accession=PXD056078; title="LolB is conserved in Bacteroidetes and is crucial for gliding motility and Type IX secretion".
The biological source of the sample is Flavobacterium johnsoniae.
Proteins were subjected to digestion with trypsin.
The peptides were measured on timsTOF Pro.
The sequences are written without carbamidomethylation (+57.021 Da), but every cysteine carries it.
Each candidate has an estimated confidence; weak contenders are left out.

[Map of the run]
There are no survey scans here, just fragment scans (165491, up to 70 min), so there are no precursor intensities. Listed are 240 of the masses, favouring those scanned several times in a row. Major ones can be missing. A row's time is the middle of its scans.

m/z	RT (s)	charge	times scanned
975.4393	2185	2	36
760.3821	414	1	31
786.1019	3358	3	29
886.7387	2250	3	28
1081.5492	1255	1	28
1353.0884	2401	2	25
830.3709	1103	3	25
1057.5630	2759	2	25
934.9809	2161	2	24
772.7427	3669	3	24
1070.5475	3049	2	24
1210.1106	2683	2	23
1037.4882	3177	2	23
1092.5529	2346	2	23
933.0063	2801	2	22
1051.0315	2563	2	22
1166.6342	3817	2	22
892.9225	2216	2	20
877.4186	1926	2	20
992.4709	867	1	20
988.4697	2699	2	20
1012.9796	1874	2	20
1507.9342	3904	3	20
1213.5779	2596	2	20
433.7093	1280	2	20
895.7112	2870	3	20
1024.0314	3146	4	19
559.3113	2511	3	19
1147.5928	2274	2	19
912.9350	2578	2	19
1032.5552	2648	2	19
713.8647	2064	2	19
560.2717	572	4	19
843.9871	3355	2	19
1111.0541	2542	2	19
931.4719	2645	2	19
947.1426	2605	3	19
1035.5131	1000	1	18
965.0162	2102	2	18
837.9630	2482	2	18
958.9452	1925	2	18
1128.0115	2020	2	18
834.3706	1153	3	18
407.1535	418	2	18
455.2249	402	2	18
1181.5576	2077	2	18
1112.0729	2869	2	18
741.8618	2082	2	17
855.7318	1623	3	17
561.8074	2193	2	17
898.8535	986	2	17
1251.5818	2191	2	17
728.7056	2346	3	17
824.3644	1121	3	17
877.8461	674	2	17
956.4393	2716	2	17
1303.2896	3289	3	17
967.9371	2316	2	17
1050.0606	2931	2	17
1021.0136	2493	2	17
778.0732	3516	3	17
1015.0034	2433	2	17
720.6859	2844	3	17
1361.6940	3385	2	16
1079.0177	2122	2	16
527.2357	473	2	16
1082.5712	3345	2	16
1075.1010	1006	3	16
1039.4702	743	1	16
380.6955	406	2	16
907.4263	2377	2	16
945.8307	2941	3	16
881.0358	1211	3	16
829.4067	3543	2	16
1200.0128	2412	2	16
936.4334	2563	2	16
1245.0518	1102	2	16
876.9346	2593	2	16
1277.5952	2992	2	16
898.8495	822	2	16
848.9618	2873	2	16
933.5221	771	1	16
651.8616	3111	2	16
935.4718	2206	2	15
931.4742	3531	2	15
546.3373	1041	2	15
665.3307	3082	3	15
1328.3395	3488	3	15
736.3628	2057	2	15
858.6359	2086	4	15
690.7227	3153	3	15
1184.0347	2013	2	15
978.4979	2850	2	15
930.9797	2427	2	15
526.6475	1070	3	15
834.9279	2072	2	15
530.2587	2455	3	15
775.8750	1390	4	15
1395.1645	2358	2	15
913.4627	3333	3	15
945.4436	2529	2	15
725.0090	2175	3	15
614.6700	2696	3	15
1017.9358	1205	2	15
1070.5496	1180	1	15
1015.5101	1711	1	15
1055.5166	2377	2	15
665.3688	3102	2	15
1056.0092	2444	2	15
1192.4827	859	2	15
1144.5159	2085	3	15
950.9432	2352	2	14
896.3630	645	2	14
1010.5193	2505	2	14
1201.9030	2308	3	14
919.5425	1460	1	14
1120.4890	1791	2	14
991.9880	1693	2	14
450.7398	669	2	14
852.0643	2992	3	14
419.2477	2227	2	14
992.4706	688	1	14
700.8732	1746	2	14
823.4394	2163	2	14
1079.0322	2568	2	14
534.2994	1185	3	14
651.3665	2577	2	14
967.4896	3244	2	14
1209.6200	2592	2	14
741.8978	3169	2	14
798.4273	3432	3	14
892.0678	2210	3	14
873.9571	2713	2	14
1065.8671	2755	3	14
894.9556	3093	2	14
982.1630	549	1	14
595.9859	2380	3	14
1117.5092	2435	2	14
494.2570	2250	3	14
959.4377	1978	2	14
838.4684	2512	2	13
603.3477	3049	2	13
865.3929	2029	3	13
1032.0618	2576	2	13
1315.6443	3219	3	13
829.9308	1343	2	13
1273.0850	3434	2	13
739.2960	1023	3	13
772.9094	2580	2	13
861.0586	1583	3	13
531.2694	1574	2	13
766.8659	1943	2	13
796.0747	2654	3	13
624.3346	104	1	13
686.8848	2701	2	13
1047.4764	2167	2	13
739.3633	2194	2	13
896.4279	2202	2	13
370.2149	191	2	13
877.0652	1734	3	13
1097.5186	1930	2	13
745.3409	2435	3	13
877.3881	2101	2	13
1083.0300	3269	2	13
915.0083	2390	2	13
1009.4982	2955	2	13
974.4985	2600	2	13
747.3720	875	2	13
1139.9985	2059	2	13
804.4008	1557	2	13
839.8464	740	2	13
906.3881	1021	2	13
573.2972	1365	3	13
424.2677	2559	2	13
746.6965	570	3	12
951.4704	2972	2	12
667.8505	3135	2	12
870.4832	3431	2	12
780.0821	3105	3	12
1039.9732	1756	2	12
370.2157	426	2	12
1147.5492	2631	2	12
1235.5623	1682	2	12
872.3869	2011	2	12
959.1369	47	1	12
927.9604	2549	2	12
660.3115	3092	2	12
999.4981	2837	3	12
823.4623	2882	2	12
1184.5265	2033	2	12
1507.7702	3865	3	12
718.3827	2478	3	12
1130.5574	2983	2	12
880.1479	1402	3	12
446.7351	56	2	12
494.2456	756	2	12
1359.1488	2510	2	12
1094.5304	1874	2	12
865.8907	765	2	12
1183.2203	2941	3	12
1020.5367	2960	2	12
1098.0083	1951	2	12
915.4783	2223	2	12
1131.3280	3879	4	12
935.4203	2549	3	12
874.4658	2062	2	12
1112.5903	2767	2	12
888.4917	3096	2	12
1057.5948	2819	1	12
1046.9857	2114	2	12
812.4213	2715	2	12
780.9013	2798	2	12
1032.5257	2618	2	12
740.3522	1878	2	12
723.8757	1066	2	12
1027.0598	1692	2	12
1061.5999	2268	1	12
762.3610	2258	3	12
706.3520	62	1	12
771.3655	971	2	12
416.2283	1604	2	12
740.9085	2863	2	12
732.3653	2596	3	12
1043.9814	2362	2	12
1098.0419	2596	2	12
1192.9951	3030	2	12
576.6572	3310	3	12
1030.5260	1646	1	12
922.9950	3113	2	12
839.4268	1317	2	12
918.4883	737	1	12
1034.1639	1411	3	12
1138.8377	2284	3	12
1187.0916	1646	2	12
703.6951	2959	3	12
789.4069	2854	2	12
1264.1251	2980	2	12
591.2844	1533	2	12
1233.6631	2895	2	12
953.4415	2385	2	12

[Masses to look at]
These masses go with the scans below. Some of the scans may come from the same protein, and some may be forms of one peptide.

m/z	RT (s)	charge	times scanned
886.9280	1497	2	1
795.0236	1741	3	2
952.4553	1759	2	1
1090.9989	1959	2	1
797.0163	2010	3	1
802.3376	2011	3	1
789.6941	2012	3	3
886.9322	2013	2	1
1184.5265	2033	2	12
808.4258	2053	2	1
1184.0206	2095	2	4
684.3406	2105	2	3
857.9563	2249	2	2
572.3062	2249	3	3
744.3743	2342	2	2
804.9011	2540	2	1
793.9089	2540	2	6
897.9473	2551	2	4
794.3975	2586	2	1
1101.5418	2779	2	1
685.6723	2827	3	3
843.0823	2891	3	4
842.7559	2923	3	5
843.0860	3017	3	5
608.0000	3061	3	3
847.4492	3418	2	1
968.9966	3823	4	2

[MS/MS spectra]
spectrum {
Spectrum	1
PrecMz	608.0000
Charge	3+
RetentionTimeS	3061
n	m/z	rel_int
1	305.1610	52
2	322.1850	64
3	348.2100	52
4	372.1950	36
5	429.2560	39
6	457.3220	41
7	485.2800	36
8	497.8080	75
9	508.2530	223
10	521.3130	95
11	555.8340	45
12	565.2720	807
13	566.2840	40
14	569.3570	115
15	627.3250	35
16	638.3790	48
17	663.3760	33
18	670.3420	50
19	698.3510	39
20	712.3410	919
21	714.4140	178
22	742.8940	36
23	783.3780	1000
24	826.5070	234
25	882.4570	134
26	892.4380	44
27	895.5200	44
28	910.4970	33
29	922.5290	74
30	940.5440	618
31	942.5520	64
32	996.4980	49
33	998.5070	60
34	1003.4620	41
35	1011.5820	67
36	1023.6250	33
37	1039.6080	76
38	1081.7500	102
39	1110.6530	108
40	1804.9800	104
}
Putative peptide: KLDVLSGLNVAFGGEFR
ID confidence: 99%
Next best: nothing close
Source protein: TonB-dependent receptor, plug (Fjoh_1490, A5FJU2)
Assigned peaks: 305.1610 [y2-NH3], 322.1850 [y2], 348.2100 [b7-H2O^2], 508.2530 [y4], 555.8340 [b11^2], 565.2720 [y5], 569.3570 [b5], 627.3250 [y12^2], 638.3790 [b6-H2O], 712.3410 [y6], 783.3780 [y7], 826.5070 [b8], 882.4570 [y8], 922.5290 [b9-H2O], 940.5440 [b9], 996.4980 [y9], 1039.6080 [b10], 1110.6530 [b11]

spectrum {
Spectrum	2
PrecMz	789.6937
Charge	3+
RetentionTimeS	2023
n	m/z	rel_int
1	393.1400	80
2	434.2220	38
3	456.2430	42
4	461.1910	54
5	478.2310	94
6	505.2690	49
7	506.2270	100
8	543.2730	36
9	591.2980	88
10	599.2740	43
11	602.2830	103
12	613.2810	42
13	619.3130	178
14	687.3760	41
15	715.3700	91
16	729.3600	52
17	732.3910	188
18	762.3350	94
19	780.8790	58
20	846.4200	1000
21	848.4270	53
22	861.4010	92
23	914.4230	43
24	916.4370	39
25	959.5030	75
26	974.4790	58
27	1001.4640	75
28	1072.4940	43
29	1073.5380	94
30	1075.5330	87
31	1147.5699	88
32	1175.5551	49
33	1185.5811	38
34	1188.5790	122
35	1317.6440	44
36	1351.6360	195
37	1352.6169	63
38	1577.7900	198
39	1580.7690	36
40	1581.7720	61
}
Putative peptide: ADYNMSVGQSELASGQAYYNAK
ID confidence: 60%
Next best: nothing close
Source protein: TonB-dependent receptor, plug (Fjoh_1490, A5FJU2), if the peptide is right
Assigned peaks: 478.2310 [y4-NH3], 729.3600 [y6], 914.4230 [y8], 1001.4640 [y9], 1072.4940 [y10], 1185.5811 [y11]
Probable co-eluting peptide: IIYDNIPTDVEASK, 2+, precursor 789.41. Ions: 434.2220 [y4], 732.3910 [b6], 846.4200 [y8], 959.5030 [y9], 1073.5380 [y10], 1351.6360 [y12]

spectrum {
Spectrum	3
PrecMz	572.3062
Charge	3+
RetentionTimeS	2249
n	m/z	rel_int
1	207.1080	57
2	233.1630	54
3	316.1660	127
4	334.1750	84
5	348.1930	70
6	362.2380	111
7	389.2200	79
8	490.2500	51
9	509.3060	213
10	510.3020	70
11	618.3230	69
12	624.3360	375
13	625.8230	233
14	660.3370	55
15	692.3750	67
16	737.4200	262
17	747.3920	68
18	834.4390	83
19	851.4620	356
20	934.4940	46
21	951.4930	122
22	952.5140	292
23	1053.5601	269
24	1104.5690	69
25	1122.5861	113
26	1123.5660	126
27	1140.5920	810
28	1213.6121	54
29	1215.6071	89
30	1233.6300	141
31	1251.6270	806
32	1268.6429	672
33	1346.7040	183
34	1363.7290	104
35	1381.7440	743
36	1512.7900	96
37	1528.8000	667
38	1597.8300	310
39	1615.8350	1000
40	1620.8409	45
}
Putative peptide: VSFLQSTTNLDFSKK
ID confidence: 99%
Next best: nothing close
Source protein: TonB-dependent receptor, plug (Fjoh_1490, A5FJU2)
Assigned peaks: 316.1660 [b3-H2O], 334.1750 [b3], 348.1930 [int SFL], 362.2380 [y3], 389.2200 [int FLQ], 509.3060 [y4], 624.3360 [y5], 625.8230 [y11-H2O^2], 737.4200 [y6], 834.4390 [y7-NH3], 851.4620 [y7], 934.4940 [y8-H2O], 952.5140 [y8], 1053.5601 [y9], 1122.5861 [y10-H2O], 1123.5660 [y10-NH3], 1140.5920 [y10], 1251.6270 [y11-NH3], 1268.6429 [y11], 1363.7290 [y12-H2O], 1381.7440 [y12], 1528.8000 [y13], 1597.8300 [y14-H2O], 1615.8350 [y14]

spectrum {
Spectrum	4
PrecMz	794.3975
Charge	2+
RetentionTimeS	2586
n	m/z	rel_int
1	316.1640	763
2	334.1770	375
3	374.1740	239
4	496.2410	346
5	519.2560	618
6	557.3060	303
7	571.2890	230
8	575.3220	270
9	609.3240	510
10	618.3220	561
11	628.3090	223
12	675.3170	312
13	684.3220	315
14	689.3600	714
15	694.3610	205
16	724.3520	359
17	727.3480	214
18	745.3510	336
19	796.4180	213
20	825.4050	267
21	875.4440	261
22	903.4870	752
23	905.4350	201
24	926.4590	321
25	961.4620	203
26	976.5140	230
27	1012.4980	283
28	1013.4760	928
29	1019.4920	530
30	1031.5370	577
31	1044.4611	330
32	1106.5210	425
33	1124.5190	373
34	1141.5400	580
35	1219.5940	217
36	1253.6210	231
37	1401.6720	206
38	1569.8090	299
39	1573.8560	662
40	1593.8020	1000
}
Compared with scan 3, the neutral mass is about 127.12 Da lighter. Shared peaks include that scan's b3. Shifted by that mass: scan 3's y7 to 724.3520 (y6 here), y8 to 825.4050 (y7 here), y9 to 926.4590 (y8 here), y10 to 1013.4760 (y9 here), y11 to 1141.5400 (y10 here).
Putative peptide: VSFLQSTTN(deam)LDFSK
ID confidence: 99%
Next best: nothing close
Source protein: TonB-dependent receptor, plug (Fjoh_1490, A5FJU2)
Assigned peaks: 316.1640 [b3-H2O], 334.1770 [b3], 496.2410 [y4], 557.3060 [b5-H2O], 575.3220 [b5], 609.3240 [y5], 724.3520 [y6], 825.4050 [y7], 926.4590 [y8], 961.4620 [b9-H2O], 1013.4760 [y9], 1124.5190 [y10-NH3], 1141.5400 [y10], 1401.6720 [y12]

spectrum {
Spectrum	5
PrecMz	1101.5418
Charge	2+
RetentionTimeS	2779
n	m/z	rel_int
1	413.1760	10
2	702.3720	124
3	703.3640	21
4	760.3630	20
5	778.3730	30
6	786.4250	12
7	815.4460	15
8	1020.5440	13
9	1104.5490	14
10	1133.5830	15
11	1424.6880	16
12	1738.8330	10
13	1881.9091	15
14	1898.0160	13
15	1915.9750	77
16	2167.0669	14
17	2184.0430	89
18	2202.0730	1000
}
Putative peptide: GSGTFTQVYQNGFLPEIESK
ID confidence: 60%
Next best: nothing close
Source protein: TonB-dependent receptor, plug (Fjoh_1490, A5FJU2), if the peptide is right
Assigned peaks: 702.3720 [y6], 760.3630 [b8-H2O], 778.3730 [b8], 815.4460 [y7], 1133.5830 [y10], 1424.6880 [y12], 1881.9091 [y16-H2O], 2202.0730 [prec]

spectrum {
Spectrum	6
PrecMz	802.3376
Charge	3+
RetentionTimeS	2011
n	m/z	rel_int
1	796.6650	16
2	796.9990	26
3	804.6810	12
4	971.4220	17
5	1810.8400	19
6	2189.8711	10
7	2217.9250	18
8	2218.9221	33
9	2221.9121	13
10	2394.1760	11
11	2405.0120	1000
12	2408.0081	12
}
Putative peptide: ADYNMSVGQSELASGQAYYNAK with a calcium ion in place of two protons (+37.947 Da) (unlocalised)
ID confidence: 25%
Next best: nothing close
Source protein: TonB-dependent receptor, plug (Fjoh_1490, A5FJU2), if the peptide is right
Assigned peaks: 796.6650 [prec-NH3^3], 796.9990 [prec-NH3^3 iso1], 971.4220 [y18^2], 2218.9221 [y20], 2405.0120 [prec]

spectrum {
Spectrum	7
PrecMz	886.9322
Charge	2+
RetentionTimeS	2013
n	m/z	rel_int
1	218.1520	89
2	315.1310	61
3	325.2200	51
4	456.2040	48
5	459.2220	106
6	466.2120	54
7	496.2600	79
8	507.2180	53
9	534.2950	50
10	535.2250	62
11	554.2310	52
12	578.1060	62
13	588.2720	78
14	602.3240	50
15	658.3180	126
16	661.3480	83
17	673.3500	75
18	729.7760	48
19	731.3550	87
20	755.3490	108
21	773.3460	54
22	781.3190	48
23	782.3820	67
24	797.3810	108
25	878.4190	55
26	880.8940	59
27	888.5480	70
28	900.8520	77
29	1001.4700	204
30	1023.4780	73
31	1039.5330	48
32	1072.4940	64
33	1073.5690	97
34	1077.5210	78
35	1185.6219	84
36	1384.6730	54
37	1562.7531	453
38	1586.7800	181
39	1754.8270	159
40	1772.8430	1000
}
Putative peptide: SVGQSELASGQAYYNAK
ID confidence: 85%
Next best: nothing close
Source protein: TonB-dependent receptor, plug (Fjoh_1490, A5FJU2)
Assigned peaks: 218.1520 [y2], 459.2220 [b5], 588.2720 [b6], 658.3180 [y5], 755.3490 [b8-NH3], 878.4190 [prec-NH3^2], 1001.4700 [y9], 1072.4940 [y10], 1772.8430 [prec]

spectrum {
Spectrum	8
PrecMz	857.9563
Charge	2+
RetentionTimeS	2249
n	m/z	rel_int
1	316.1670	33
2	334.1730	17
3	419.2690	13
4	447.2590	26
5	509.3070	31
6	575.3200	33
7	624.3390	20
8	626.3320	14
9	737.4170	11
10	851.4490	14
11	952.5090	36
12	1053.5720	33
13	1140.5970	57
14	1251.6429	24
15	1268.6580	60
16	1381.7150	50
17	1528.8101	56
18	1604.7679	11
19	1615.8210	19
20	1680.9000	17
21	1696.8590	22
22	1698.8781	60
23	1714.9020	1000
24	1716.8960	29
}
Same neutral mass as scan 3, in a different charge state and at about the same time. Recurring here: scan 3's y7, y8, y9, y10, y11, y12, y13 and y14.
Putative peptide: VSFLQSTTNLDFSKK
ID confidence: 99%
Next best: nothing close
Source protein: TonB-dependent receptor, plug (Fjoh_1490, A5FJU2)
Assigned peaks: 316.1670 [b3-H2O], 334.1730 [b3], 447.2590 [b4], 509.3070 [y4], 575.3200 [b5], 624.3390 [y5], 737.4170 [y6], 851.4490 [y7], 952.5090 [y8], 1053.5720 [y9], 1140.5970 [y10], 1251.6429 [y11-NH3], 1268.6580 [y11], 1381.7150 [y12], 1528.8101 [y13], 1615.8210 [y14], 1714.9020 [prec]

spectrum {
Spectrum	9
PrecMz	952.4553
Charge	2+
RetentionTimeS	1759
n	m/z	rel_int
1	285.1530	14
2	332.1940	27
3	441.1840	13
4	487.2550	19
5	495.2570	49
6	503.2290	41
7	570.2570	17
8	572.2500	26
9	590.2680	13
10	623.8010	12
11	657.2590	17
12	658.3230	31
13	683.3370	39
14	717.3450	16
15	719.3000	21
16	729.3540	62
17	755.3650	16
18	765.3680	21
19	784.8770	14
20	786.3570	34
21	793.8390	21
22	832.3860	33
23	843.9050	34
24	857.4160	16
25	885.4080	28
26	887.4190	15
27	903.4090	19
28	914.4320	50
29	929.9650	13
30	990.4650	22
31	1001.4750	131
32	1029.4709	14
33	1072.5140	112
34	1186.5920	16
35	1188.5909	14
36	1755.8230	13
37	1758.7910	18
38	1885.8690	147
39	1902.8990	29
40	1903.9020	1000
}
Compared with scan 7, this peptide measures about 131.05 Da heavier. The peaks in common include scan 7's y5, y9 and y10. Shifted by that mass: scan 7's b5 to 590.2680 (b6 here).
Putative peptide: MSVGQSELASGQAYYNAK
ID confidence: 99%
Next best: nothing close
Source protein: TonB-dependent receptor, plug (Fjoh_1490, A5FJU2)
Assigned peaks: 332.1940 [y3], 495.2570 [y4], 503.2290 [b5], 572.2500 [b6-H2O], 590.2680 [b6], 658.3230 [y5], 719.3000 [b7], 729.3540 [y6], 765.3680 [y14^2], 784.8770 [y15-H2O^2], 832.3860 [b8], 857.4160 [y7], 885.4080 [b9-H2O], 903.4090 [b9], 914.4320 [y8], 990.4650 [b10], 1001.4750 [y9], 1029.4709 [b11-H2O], 1072.5140 [y10], 1755.8230 [y17-NH3]

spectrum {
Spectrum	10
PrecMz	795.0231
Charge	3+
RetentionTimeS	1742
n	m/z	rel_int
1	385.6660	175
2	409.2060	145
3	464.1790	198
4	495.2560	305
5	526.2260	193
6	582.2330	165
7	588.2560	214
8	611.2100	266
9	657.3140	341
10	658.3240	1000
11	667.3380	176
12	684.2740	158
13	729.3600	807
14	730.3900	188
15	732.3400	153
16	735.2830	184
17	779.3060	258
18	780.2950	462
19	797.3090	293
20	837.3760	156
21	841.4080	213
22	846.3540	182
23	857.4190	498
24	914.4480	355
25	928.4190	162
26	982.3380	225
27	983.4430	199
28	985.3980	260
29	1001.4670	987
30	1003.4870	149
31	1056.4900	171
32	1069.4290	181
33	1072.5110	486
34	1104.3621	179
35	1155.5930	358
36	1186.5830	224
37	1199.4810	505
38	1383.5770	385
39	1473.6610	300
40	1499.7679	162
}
Relative to scan 9, the neutral mass is about 479.15 Da heavier. Shared peaks include that scan's y4, y5, y6, y7, y8, y9 and y10. Shifted by that mass: scan 9's b6 to 1069.4290 (b10 here).
Putative peptide: ADYNM(ox)SVGQSELASGQAYYNAK
ID confidence: 80%
Next best: SDYNMSVGQSELASGQAYYNAK, 20%
Source protein: TonB-dependent receptor, plug (Fjoh_1490, A5FJU2), if the peptide is right
Assigned peaks under the best match: 464.1790 [b4], 495.2560 [y4], 611.2100 [b5], 658.3240 [y5], 729.3600 [y6], 779.3060 [b7-H2O], 780.2950 [b7-NH3], 797.3090 [b7], 857.4190 [y7], 914.4480 [y8], 983.4430 [y9-H2O], 1001.4670 [y9], 1069.4290 [b10], 1072.5110 [y10]

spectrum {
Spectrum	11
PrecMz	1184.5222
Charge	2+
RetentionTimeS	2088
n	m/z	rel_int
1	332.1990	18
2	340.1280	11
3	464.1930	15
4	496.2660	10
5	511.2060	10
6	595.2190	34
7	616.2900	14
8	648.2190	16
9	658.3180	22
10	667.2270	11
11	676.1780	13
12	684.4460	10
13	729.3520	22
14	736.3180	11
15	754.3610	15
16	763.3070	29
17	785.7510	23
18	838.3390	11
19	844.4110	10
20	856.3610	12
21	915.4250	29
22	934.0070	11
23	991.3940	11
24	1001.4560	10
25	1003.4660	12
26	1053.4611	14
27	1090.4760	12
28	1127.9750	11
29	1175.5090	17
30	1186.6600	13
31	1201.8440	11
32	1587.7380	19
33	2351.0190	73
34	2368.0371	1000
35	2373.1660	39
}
Against scan 9, the neutral mass is about 464.13 Da heavier. Shared peaks include scan 9's y3, y5 and y6.
Putative peptide: ADYNMSVGQSELASGQ(deam)AYYNAK
ID confidence: 60%
Next best: ADYNMSVGQ(deam)SELASGQAYYNAK, 20%
Source protein: TonB-dependent receptor, plug (Fjoh_1490, A5FJU2)
Assigned peaks under the best match: 332.1990 [y3], 595.2190 [b5], 658.3180 [y5], 729.3520 [y6], 763.3070 [b7-H2O], 838.3390 [b8], 915.4250 [y8], 1001.4560 [y19-NH3^2], 1175.5090 [prec-H2O^2], 1587.7380 [y15], 2368.0371 [prec]

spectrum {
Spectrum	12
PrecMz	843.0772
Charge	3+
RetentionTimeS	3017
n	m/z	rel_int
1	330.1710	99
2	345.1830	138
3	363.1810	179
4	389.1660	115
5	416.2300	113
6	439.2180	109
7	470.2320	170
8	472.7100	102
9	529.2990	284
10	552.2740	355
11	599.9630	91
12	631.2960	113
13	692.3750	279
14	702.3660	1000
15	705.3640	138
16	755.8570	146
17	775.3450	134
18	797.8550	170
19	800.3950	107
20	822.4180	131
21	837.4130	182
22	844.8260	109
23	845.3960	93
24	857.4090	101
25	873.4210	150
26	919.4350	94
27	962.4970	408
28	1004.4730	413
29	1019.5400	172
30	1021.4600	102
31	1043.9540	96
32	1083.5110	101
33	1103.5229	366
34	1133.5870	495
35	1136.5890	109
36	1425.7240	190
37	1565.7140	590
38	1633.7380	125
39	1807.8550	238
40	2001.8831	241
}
Putative peptide: LPN(deam)GSGTFTQVYQNGFLPEIESK
ID confidence: 70%
Next best: LPNGSGTFTQ(deam)VYQNGFLPEIESK, 10%
Source protein: TonB-dependent receptor, plug (Fjoh_1490, A5FJU2), if the peptide is right
Assigned peaks under the best match: 345.1830 [y3-H2O], 363.1810 [y3], 470.2320 [b5], 702.3660 [y6], 837.4130 [prec-NH3^3], 1004.4730 [b10], 1019.5400 [y9], 1103.5229 [b11], 1133.5870 [y10], 1565.7140 [b15], 1807.8550 [b17-H2O]

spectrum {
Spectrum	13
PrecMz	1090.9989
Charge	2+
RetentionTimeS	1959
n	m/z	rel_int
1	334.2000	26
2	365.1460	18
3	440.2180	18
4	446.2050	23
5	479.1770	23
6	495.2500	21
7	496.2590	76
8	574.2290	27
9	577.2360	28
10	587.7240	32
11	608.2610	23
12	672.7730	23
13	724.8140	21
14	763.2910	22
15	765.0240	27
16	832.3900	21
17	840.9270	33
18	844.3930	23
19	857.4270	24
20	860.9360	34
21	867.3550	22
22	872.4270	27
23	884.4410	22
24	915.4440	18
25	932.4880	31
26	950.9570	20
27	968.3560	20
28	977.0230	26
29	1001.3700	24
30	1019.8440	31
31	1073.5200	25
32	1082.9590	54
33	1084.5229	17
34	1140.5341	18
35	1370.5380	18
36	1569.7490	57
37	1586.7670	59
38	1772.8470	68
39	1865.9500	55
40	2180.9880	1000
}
Relative to scan 9, the neutral mass is about 277.09 Da heavier. The peaks in common include that scan's y4 and y7. Moved by the same mass: scan 9's b6 to 867.3550 (b8 here).
Putative peptide: YNMSVGQSELASGQAYYNAK
ID confidence: 75%
Next best: nothing close
Source protein: TonB-dependent receptor, plug (Fjoh_1490, A5FJU2), if the peptide is right
Assigned peaks: 495.2500 [y4], 577.2360 [b5-H2O], 857.4270 [y7], 867.3550 [b8], 1569.7490 [y15-NH3], 1586.7670 [y15], 1772.8470 [y17], 2180.9880 [prec]

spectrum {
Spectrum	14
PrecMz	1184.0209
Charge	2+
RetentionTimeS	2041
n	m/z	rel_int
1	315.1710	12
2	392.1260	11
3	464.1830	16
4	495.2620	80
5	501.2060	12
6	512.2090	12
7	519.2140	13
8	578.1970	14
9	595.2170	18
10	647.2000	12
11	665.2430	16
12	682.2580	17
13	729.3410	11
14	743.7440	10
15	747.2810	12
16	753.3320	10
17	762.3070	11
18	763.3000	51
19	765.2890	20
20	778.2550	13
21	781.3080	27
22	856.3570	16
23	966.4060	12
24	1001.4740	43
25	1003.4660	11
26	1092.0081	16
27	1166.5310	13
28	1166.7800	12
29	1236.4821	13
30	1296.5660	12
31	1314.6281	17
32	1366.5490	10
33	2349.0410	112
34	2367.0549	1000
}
Putative peptide: ADYNMSVGQSELASGQAYYNAK
ID confidence: 90%
Next best: nothing close
Source protein: TonB-dependent receptor, plug (Fjoh_1490, A5FJU2)
Assigned peaks: 315.1710 [y3-NH3], 464.1830 [b4], 495.2620 [y4], 578.1970 [b5-NH3], 595.2170 [b5], 682.2580 [b6], 753.3320 [a7], 763.3000 [b7-H2O], 781.3080 [b7], 966.4060 [b9], 1001.4740 [y9], 1314.6281 [y12]

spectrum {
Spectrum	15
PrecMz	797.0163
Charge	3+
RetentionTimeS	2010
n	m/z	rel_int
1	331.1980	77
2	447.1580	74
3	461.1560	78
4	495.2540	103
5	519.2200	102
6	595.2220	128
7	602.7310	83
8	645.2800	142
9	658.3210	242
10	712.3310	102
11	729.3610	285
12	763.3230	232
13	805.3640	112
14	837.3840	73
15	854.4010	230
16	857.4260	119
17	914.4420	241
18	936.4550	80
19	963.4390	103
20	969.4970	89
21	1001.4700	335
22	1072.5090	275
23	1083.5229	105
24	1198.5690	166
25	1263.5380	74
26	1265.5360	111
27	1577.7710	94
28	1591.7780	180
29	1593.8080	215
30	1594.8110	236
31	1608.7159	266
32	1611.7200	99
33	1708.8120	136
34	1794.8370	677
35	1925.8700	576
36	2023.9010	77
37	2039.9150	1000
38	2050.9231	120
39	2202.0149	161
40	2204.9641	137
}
Relative to scan 14, the neutral mass is about 22.00 Da heavier. Recurring here: that scan's b5, y4 and y9.
Putative peptide: ADYNMSVGQSELASGQAYYNAK plus a sodium ion in place of a proton (+21.982 Da), site not determined
ID confidence: 90%
Next best: nothing close
Source protein: TonB-dependent receptor, plug (Fjoh_1490, A5FJU2)
Assigned peaks: 447.1580 [b4-NH3], 495.2540 [y4], 595.2220 [b5], 658.3210 [y5], 712.3310 [y13^2], 729.3610 [y6], 763.3230 [b7-H2O], 854.4010 [y16^2], 857.4260 [y7], 914.4420 [y8], 963.4390 [y18^2], 1001.4700 [y9], 1072.5090 [y10], 1608.7159 [y15], 1794.8370 [y17], 1925.8700 [y18], 2039.9150 [y19]

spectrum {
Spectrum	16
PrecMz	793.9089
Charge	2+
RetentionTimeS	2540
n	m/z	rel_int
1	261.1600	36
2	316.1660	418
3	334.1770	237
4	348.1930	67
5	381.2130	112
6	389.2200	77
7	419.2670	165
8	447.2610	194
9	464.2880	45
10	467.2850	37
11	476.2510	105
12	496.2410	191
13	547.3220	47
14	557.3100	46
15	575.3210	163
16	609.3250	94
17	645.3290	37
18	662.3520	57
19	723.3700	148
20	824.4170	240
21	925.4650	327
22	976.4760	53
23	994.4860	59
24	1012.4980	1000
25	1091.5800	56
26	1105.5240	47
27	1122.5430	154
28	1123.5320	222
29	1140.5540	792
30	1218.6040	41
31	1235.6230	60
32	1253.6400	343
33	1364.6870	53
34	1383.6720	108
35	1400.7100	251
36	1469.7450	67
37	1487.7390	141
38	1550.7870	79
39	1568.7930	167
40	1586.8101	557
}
Relative to scan 4, this peptide measures about 0.98 Da lighter. Shared peaks include that scan's b3, b5, y4 and y5. Moved by the same mass: that scan's y6 to 723.3700, y7 to 824.4170, y8 to 925.4650, y9 to 1012.4980, y10 to 1140.5540.
Putative peptide: VSFLQSTTNLDFSK
ID confidence: 99%
Next best: nothing close
Source protein: TonB-dependent receptor, plug (Fjoh_1490, A5FJU2)
Assigned peaks: 261.1600 [int FL], 316.1660 [b3-H2O], 334.1770 [b3], 348.1930 [int SFL], 381.2130 [y3], 389.2200 [int FLQ], 419.2670 [a4], 447.2610 [b4], 476.2510 [int SFLQ], 496.2410 [y4], 547.3220 [a5], 557.3100 [b5-H2O], 575.3210 [b5], 609.3250 [y5], 645.3290 [b6-NH3], 662.3520 [b6], 723.3700 [y6], 824.4170 [y7], 925.4650 [y8], 994.4860 [y9-H2O], 1012.4980 [y9], 1091.5800 [b10], 1122.5430 [y10-H2O], 1123.5320 [y10-NH3], 1140.5540 [y10], 1235.6230 [y11-H2O], 1253.6400 [y11], 1383.6720 [y12-NH3], 1400.7100 [y12], 1487.7390 [y13], 1586.8101 [prec]

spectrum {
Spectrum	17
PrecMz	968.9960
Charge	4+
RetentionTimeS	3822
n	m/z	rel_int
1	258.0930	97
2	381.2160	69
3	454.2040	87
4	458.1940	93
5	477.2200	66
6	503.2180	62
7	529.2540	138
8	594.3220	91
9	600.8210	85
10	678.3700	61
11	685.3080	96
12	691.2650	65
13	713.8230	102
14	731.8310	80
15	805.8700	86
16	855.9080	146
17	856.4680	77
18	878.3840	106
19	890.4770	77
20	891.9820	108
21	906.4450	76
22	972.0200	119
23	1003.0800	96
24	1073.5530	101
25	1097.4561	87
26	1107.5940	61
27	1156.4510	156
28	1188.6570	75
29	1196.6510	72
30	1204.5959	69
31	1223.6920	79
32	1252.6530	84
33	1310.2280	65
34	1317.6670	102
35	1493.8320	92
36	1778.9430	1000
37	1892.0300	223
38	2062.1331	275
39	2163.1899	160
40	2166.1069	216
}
Putative peptide: AGEEASYGLYDVN(deam)GALVTGILPSTSPLIVTDFFGNKR
ID confidence: 50%
Next best: AGEEASYGLYDVNGALVTGILPSTSPLIVTDFFGNKR with an M+1 precursor, 35%
Source protein: TonB-dependent receptor, plug (Fjoh_1490, A5FJU2)
Assigned peaks under the best match: 458.1940 [b5], 878.3840 [b9], 1196.6510 [y10], 1223.6920 [y23^2], 1493.8320 [y13], 1778.9430 [y16], 1892.0300 [y17], 2062.1331 [y19], 2163.1899 [y20]

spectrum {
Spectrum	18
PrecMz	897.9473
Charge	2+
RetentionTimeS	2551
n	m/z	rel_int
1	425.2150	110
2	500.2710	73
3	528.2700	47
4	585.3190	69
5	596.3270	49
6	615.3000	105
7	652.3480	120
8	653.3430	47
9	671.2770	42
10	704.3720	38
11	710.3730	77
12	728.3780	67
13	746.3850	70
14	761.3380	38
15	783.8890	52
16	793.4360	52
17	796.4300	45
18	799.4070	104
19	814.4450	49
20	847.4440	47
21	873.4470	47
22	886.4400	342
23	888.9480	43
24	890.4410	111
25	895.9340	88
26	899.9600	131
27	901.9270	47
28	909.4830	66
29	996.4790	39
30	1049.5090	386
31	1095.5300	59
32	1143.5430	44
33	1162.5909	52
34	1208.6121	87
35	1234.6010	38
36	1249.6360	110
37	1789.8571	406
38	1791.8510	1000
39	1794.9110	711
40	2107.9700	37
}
Putative peptide: LTETTSLYSFGGISYR
ID confidence: 90%
Next best: nothing close
Source protein: TonB-dependent receptor, plug (Fjoh_1490, A5FJU2)
Assigned peaks: 425.2150 [y3], 528.2700 [b5-H2O], 615.3000 [b6-H2O], 652.3480 [y6], 728.3780 [b7-H2O], 746.3850 [b7], 799.4070 [y7], 886.4400 [y8], 888.9480 [prec-H2O^2], 996.4790 [b9], 1049.5090 [y9], 1143.5430 [b10], 1162.5909 [y10], 1249.6360 [y11]

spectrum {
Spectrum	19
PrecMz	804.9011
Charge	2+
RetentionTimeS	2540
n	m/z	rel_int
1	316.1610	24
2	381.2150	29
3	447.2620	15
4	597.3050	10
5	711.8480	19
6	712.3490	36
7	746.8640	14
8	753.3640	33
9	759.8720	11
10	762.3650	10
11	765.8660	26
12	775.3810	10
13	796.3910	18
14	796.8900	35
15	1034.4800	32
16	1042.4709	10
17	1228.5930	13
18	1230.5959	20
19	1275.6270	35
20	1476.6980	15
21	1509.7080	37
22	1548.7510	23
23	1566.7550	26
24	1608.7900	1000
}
Putative peptide: VSFLQSTTNLDFSK with a sodium ion in place of a proton (+21.982 Da) (unlocalised)
ID confidence: 40%
Next best: nothing close
Source protein: TonB-dependent receptor, plug (Fjoh_1490, A5FJU2), if the peptide is right
Assigned peaks: 381.2150 [y3], 447.2620 [b4], 711.8480 [y12^2], 746.8640 [y13-NH3^2], 796.3910 [prec-NH3^2], 796.8900 [prec-NH3^2 iso1], 1034.4800 [y9], 1228.5930 [b11], 1275.6270 [y11], 1509.7080 [y13], 1608.7900 [prec]

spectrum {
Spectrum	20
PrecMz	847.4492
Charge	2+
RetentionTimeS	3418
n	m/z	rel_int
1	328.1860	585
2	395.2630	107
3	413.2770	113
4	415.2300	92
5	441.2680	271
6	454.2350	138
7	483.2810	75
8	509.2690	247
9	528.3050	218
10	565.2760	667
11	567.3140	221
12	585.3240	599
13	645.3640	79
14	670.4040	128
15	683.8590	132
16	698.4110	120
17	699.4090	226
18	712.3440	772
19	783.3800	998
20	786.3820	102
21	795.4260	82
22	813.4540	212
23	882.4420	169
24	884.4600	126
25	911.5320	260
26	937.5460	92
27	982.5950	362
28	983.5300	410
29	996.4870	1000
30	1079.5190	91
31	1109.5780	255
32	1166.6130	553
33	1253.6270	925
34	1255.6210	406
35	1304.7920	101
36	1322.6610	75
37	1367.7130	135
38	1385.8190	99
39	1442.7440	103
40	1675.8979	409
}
Against scan 1, this peptide measures about 128.09 Da lighter. Shared peaks include scan 1's y5, y6, y7, y8 and y9. Moved by the same mass: that scan's b5 to 441.2680 (b4 here), b8 to 698.4110 (b7 here), b10 to 911.5320 (b9 here).
Putative peptide: LDVLSGLNVAFGGEFR
ID confidence: 99%
Next best: nothing close
Source protein: TonB-dependent receptor, plug (Fjoh_1490, A5FJU2)
Assigned peaks: 328.1860 [b3], 413.2770 [a4], 441.2680 [b4], 528.3050 [b5], 565.2760 [y5], 567.3140 [b6-H2O], 585.3240 [b6], 683.8590 [y13^2], 698.4110 [b7], 712.3440 [y6], 783.3800 [y7], 795.4260 [b8-NH3], 882.4420 [y8], 911.5320 [b9], 996.4870 [y9], 1109.5780 [y10], 1166.6130 [y11], 1253.6270 [y12]

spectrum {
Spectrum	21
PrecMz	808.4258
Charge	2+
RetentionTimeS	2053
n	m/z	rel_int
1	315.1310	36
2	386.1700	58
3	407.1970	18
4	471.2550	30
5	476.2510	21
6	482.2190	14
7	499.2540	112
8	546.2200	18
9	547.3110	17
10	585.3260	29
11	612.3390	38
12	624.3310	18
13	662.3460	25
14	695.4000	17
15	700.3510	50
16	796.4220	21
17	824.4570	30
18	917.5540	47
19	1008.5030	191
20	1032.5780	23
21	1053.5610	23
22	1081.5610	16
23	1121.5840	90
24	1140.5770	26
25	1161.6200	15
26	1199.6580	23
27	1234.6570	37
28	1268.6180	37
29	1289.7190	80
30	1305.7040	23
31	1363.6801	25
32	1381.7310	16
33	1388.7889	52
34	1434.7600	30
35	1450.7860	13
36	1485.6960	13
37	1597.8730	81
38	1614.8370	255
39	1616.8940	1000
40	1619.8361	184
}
Compared with scan 3, this peptide measures about 99.06 Da lighter. Recurring here: that scan's y5, y9, y10 and y12.
Putative peptide: SFLQSTTNLDFSKK
ID confidence: 70%
Next best: nothing close
Source protein: TonB-dependent receptor, plug (Fjoh_1490, A5FJU2), if the peptide is right
Assigned peaks: 476.2510 [b4], 624.3310 [y5], 1053.5610 [y9], 1140.5770 [y10], 1381.7310 [y12]

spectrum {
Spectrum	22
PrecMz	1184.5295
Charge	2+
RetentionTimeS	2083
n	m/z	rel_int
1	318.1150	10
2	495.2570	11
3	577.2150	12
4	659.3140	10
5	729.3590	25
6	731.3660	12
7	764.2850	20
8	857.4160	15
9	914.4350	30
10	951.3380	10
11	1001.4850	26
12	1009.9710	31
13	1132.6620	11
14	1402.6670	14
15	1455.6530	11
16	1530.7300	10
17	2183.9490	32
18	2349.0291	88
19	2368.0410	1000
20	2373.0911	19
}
Putative peptide: ADYNMSVGQSELASGQAYYNAK with an M+1 precursor
ID confidence: 20%
Next best: ADYNMSVGQ(deam)SELASGQAYYNAK, 20%; ADYN(deam)MSVGQSELASGQAYYNAK, 5%
Source protein: TonB-dependent receptor, plug (Fjoh_1490, A5FJU2), if the peptide is right
Assigned peaks under the best match: 495.2570 [y4], 577.2150 [b5-H2O], 729.3590 [y6], 764.2850 [b7-NH3], 857.4160 [y7], 914.4350 [y8]

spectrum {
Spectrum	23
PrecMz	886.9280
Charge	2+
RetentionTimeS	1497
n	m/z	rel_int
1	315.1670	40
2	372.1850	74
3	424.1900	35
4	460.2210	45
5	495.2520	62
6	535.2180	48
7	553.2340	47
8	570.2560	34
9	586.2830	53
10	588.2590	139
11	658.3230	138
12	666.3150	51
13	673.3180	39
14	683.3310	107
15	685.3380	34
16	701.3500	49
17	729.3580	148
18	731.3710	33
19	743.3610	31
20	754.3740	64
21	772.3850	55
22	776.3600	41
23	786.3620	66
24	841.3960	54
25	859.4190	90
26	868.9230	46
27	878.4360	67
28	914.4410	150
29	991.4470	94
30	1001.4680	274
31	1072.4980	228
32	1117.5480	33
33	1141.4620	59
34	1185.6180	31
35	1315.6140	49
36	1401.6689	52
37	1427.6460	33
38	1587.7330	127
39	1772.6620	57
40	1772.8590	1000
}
Same precursor as scan 7, but 9 min earlier. Recurring here: scan 7's b6, y5, y9 and y10.
Putative peptide: SVGQSELASGQAYYNAK
ID confidence: 99%
Next best: nothing close
Source protein: TonB-dependent receptor, plug (Fjoh_1490, A5FJU2)
Assigned peaks: 315.1670 [y3-NH3], 372.1850 [b4], 495.2520 [y4], 570.2560 [b6-H2O], 588.2590 [b6], 658.3230 [y5], 683.3310 [b7-H2O], 701.3500 [b7], 729.3580 [y6], 754.3740 [b8-H2O], 772.3850 [b8], 841.3960 [b9-H2O], 859.4190 [b9], 914.4410 [y8], 1001.4680 [y9], 1072.4980 [y10], 1401.6689 [y13], 1772.8590 [prec]

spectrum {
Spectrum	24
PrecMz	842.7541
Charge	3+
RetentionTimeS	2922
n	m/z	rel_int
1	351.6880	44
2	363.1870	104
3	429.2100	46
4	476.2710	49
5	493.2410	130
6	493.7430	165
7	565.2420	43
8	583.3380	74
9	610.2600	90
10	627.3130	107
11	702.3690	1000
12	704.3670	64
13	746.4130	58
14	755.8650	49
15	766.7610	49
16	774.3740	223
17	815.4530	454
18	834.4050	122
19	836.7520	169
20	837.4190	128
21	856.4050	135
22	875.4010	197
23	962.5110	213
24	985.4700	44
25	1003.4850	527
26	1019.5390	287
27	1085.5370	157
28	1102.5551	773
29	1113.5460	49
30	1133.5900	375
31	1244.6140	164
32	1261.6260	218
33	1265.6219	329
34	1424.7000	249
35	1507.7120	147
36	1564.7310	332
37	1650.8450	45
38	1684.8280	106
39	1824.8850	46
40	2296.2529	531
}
Putative peptide: LPNGSGTFTQVYQNGFLPEIESK
ID confidence: 99%
Next best: nothing close
Source protein: TonB-dependent receptor, plug (Fjoh_1490, A5FJU2)
Assigned peaks: 351.6880 [y6^2], 363.1870 [y3], 476.2710 [y4], 627.3130 [b7], 702.3690 [y6], 774.3740 [b8], 815.4530 [y7], 836.7520 [prec-H2O^3], 962.5110 [y8], 985.4700 [b10-H2O], 1003.4850 [b10], 1019.5390 [y9], 1085.5370 [b11-NH3], 1102.5551 [b11], 1133.5900 [y10], 1244.6140 [y11-NH3], 1261.6260 [y11], 1265.6219 [b12], 1424.7000 [y12], 1507.7120 [b14], 1564.7310 [b15], 1824.8850 [b17]

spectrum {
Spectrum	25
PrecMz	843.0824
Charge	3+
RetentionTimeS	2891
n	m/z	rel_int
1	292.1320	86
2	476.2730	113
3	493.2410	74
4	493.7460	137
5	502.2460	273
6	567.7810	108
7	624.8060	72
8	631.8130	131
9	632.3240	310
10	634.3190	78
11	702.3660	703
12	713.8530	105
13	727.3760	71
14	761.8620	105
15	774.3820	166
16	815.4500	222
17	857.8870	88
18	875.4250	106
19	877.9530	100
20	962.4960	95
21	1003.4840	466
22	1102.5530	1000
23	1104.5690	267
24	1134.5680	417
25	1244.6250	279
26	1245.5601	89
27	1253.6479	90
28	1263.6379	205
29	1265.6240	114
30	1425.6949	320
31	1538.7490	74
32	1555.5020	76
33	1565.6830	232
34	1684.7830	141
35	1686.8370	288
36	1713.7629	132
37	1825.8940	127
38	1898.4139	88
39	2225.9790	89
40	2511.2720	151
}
Relative to scan 24, this peptide measures about 0.98 Da heavier. The peaks in common include that scan's b8, b10, b11, b12, y4, y6 and y7. Shifted by that mass: that scan's b17 to 1825.8940, y10 to 1134.5680, y12 to 1425.6949.
Putative peptide: LPNGSGTFTQVYQN(deam)GFLPEIESK
ID confidence: 85%
Next best: nothing close
Source protein: TonB-dependent receptor, plug (Fjoh_1490, A5FJU2)
Assigned peaks: 292.1320 [int YQ], 476.2730 [y4], 567.7810 [y10^2], 631.8130 [y11^2], 702.3660 [y6], 774.3820 [b8], 815.4500 [y7], 875.4250 [b9], 1003.4840 [b10], 1102.5530 [b11], 1134.5680 [y10], 1244.6250 [y11-H2O], 1265.6240 [b12], 1425.6949 [y12], 1825.8940 [b17]

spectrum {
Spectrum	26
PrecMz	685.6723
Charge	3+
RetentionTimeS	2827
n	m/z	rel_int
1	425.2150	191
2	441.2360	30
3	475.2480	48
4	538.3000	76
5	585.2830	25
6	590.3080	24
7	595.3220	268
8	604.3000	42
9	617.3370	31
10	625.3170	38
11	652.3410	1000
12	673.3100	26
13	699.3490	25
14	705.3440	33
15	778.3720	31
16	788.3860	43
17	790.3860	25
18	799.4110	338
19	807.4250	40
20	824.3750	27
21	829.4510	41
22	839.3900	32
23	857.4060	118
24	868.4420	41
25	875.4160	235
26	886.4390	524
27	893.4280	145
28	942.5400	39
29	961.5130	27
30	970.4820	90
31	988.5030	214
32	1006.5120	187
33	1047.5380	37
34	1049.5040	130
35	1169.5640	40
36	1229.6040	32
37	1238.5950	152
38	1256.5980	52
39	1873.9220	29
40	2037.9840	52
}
Compared with scan 18, this peptide measures about 260.12 Da heavier. Shared peaks include scan 18's y3, y6, y7, y8 and y9. Moved by the same mass: that scan's b7 to 1006.5120 (b9 here), b9 to 1256.5980 (b11 here).
Putative peptide: YPLTETTSLYSFGGISYR
ID confidence: 99%
Next best: nothing close
Source protein: TonB-dependent receptor, plug (Fjoh_1490, A5FJU2)
Assigned peaks: 425.2150 [y3], 441.2360 [int PLTE], 538.3000 [y4], 595.3220 [y5], 604.3000 [b5], 625.3170 [y11^2], 652.3410 [y6], 705.3440 [b6], 788.3860 [b7-H2O], 799.4110 [y7], 868.4420 [y8-H2O], 875.4160 [b8-H2O], 886.4390 [y8], 893.4280 [b8], 988.5030 [b9-H2O], 1006.5120 [b9], 1049.5040 [y9], 1169.5640 [b10], 1238.5950 [b11-H2O], 1256.5980 [b11], 1873.9220 [y17-H2O]

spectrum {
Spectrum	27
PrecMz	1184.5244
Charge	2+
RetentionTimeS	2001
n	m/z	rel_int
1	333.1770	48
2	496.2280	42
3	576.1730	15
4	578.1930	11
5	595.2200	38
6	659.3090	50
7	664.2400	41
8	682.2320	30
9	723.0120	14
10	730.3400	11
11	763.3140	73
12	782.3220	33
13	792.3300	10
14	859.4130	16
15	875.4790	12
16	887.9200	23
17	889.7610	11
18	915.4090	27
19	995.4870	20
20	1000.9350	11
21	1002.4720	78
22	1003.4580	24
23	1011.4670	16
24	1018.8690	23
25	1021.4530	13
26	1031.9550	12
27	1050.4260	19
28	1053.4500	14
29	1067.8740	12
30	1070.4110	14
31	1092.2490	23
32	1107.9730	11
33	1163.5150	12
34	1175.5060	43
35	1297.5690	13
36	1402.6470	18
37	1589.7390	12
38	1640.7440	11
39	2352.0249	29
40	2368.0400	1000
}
Putative peptide: ADYNMSVGQSELASGQAYYN(deam)AK
ID confidence: 85%
Next best: nothing close
Source protein: TonB-dependent receptor, plug (Fjoh_1490, A5FJU2)
Assigned peaks: 333.1770 [y3], 578.1930 [b5-NH3], 595.2200 [b5], 659.3090 [y5], 664.2400 [b6-H2O], 730.3400 [y6], 763.3140 [b7-H2O], 915.4090 [y8], 1000.9350 [y19-H2O^2], 1002.4720 [y9], 1053.4500 [b10], 1175.5060 [prec-H2O^2], 1402.6470 [y13], 2368.0400 [prec]

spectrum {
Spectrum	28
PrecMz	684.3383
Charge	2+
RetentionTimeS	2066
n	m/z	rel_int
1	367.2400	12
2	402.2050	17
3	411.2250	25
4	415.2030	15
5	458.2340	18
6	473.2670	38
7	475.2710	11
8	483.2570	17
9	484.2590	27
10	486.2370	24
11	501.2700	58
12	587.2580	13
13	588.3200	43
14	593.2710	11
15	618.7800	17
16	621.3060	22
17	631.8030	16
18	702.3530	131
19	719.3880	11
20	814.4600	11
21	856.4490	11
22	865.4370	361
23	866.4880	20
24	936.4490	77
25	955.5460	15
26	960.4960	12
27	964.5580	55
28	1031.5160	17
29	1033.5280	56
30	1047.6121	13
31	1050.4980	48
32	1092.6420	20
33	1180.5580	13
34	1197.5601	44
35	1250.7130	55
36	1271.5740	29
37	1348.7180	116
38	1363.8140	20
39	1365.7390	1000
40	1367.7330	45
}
Putative peptide: GIFNAYNAVENR
ID confidence: 90%
Next best: nothing close
Source protein: TonB-dependent receptor, plug (Fjoh_1490, A5FJU2)
Assigned peaks: 415.2030 [b4-NH3], 486.2370 [b5-NH3], 588.3200 [y5], 702.3530 [y6], 936.4490 [y8], 1050.4980 [y9], 1180.5580 [y10-NH3], 1197.5601 [y10]

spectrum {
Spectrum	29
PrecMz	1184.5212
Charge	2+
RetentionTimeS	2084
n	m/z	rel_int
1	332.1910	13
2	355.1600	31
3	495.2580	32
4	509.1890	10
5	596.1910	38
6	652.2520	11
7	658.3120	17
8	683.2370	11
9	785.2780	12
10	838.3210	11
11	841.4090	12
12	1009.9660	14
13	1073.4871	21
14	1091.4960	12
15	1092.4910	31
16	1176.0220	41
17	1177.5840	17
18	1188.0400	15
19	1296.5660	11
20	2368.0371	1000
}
Compared with scan 9, the neutral mass is about 464.13 Da heavier. Shared peaks include that scan's y3, y4 and y5.
Putative peptide: ADYN(deam)MSVGQSELASGQAYYNAK
ID confidence: 75%
Next best: ADYNMSVGQSELASGQ(deam)AYYNAK, 5%
Source protein: TonB-dependent receptor, plug (Fjoh_1490, A5FJU2), if the peptide is right
Assigned peaks under the best match: 332.1910 [y3], 495.2580 [y4], 596.1910 [b5], 658.3120 [y5], 683.2370 [b6], 1009.9660 [y19^2], 1091.4960 [y20^2], 1176.0220 [prec-NH3^2], 1296.5660 [b12], 2368.0371 [prec]

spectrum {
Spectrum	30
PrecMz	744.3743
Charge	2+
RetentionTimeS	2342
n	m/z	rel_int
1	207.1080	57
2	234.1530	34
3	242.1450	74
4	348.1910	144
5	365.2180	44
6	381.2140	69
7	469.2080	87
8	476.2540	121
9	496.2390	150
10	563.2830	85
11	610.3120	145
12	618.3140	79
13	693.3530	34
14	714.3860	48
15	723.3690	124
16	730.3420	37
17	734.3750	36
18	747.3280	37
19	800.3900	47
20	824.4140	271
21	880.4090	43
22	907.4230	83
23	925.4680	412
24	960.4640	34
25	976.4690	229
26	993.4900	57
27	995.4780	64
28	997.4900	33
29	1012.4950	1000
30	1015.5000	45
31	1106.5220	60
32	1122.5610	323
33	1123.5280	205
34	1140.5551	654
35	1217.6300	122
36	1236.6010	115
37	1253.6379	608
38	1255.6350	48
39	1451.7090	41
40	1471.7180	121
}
Against scan 16, this peptide measures about 99.07 Da lighter. Recurring here: that scan's y3, y4, y6, y7, y8, y9, y10 and y11. Shifted by that mass: scan 16's b4 to 348.1910 (b3 here), b5 to 476.2540 (b4 here), b6 to 563.2830 (b5 here).
Putative peptide: SFLQSTTNLDFSK
ID confidence: 99%
Next best: nothing close
Source protein: TonB-dependent receptor, plug (Fjoh_1490, A5FJU2)
Assigned peaks: 348.1910 [b3], 381.2140 [y3], 476.2540 [b4], 496.2390 [y4], 563.2830 [b5], 618.3140 [y11-H2O^2], 723.3690 [y6], 824.4140 [y7], 925.4680 [y8], 995.4780 [y9-NH3], 1012.4950 [y9], 1123.5280 [y10-NH3], 1140.5551 [y10], 1236.6010 [b11-H2O], 1253.6379 [y11]

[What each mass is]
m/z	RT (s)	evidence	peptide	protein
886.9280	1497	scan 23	SVGQSELASGQAYYNAK	TonB-dependent receptor, plug (A5FJU2)
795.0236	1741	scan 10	ADYNM(ox)SVGQSELASGQAYYNAK (uncertain)	TonB-dependent receptor, plug (A5FJU2), if the peptide is right
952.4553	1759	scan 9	MSVGQSELASGQAYYNAK	TonB-dependent receptor, plug (A5FJU2)
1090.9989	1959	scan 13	YNMSVGQSELASGQAYYNAK (uncertain)	TonB-dependent receptor, plug (A5FJU2), if the peptide is right
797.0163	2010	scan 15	ADYNMSVGQSELASGQAYYNAK + a sodium ion in place of a proton (+21.982 Da) (site open)	TonB-dependent receptor, plug (A5FJU2)
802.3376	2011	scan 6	ADYNMSVGQSELASGQAYYNAK with a calcium ion in place of two protons (+37.947 Da); the site is not settled (only a guess)	TonB-dependent receptor, plug (A5FJU2), if the peptide is right
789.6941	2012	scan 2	ADYNMSVGQSELASGQAYYNAK (uncertain)	TonB-dependent receptor, plug (A5FJU2), if the peptide is right
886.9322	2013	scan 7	SVGQSELASGQAYYNAK	TonB-dependent receptor, plug (A5FJU2)
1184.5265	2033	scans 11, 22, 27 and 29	ADYNMSVGQSELASGQAYYN(deam)AK	TonB-dependent receptor, plug (A5FJU2)
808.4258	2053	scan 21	SFLQSTTNLDFSKK (uncertain)	TonB-dependent receptor, plug (A5FJU2), if the peptide is right
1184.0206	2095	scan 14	ADYNMSVGQSELASGQAYYNAK	TonB-dependent receptor, plug (A5FJU2)
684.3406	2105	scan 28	GIFNAYNAVENR	TonB-dependent receptor, plug (A5FJU2)
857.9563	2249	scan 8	VSFLQSTTNLDFSKK	TonB-dependent receptor, plug (A5FJU2)
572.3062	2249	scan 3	VSFLQSTTNLDFSKK	TonB-dependent receptor, plug (A5FJU2)
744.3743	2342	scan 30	SFLQSTTNLDFSK	TonB-dependent receptor, plug (A5FJU2)
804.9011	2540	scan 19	VSFLQSTTNLDFSK with a sodium ion in place of a proton (+21.982 Da) (unlocalised) (only a guess)	TonB-dependent receptor, plug (A5FJU2), if the peptide is right
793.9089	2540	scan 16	VSFLQSTTNLDFSK	TonB-dependent receptor, plug (A5FJU2)
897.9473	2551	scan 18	LTETTSLYSFGGISYR	TonB-dependent receptor, plug (A5FJU2)
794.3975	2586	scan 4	VSFLQSTTN(deam)LDFSK	TonB-dependent receptor, plug (A5FJU2)
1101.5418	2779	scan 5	GSGTFTQVYQNGFLPEIESK (uncertain)	TonB-dependent receptor, plug (A5FJU2), if the peptide is right
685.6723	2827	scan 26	YPLTETTSLYSFGGISYR	TonB-dependent receptor, plug (A5FJU2)
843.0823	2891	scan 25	LPNGSGTFTQVYQN(deam)GFLPEIESK	TonB-dependent receptor, plug (A5FJU2)
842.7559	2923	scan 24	LPNGSGTFTQVYQNGFLPEIESK	TonB-dependent receptor, plug (A5FJU2)
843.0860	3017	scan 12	LPN(deam)GSGTFTQVYQNGFLPEIESK (uncertain)	TonB-dependent receptor, plug (A5FJU2), if the peptide is right
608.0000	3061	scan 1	KLDVLSGLNVAFGGEFR	TonB-dependent receptor, plug (A5FJU2)
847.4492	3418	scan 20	LDVLSGLNVAFGGEFR	TonB-dependent receptor, plug (A5FJU2)
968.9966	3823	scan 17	AGEEASYGLYDVN(deam)GALVTGILPSTSPLIVTDFFGNKR (uncertain)	TonB-dependent receptor, plug (A5FJU2)

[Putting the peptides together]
- Scans 1, 3, 4, 7, 8, 9, 11, 14, 15, 16, 17, 18, 20, 23, 24, 25, 26, 27, 28 and 30: 13 peptides of TonB-dependent receptor, plug (Fjoh_1490, A5FJU2). These scans cover residues 247-258, 334-373, 383-405, 460-490 and 498-534 of its 948 residues. Scans 2, 5, 6, 10, 12, 13, 19, 21, 22 and 29 may belong here too.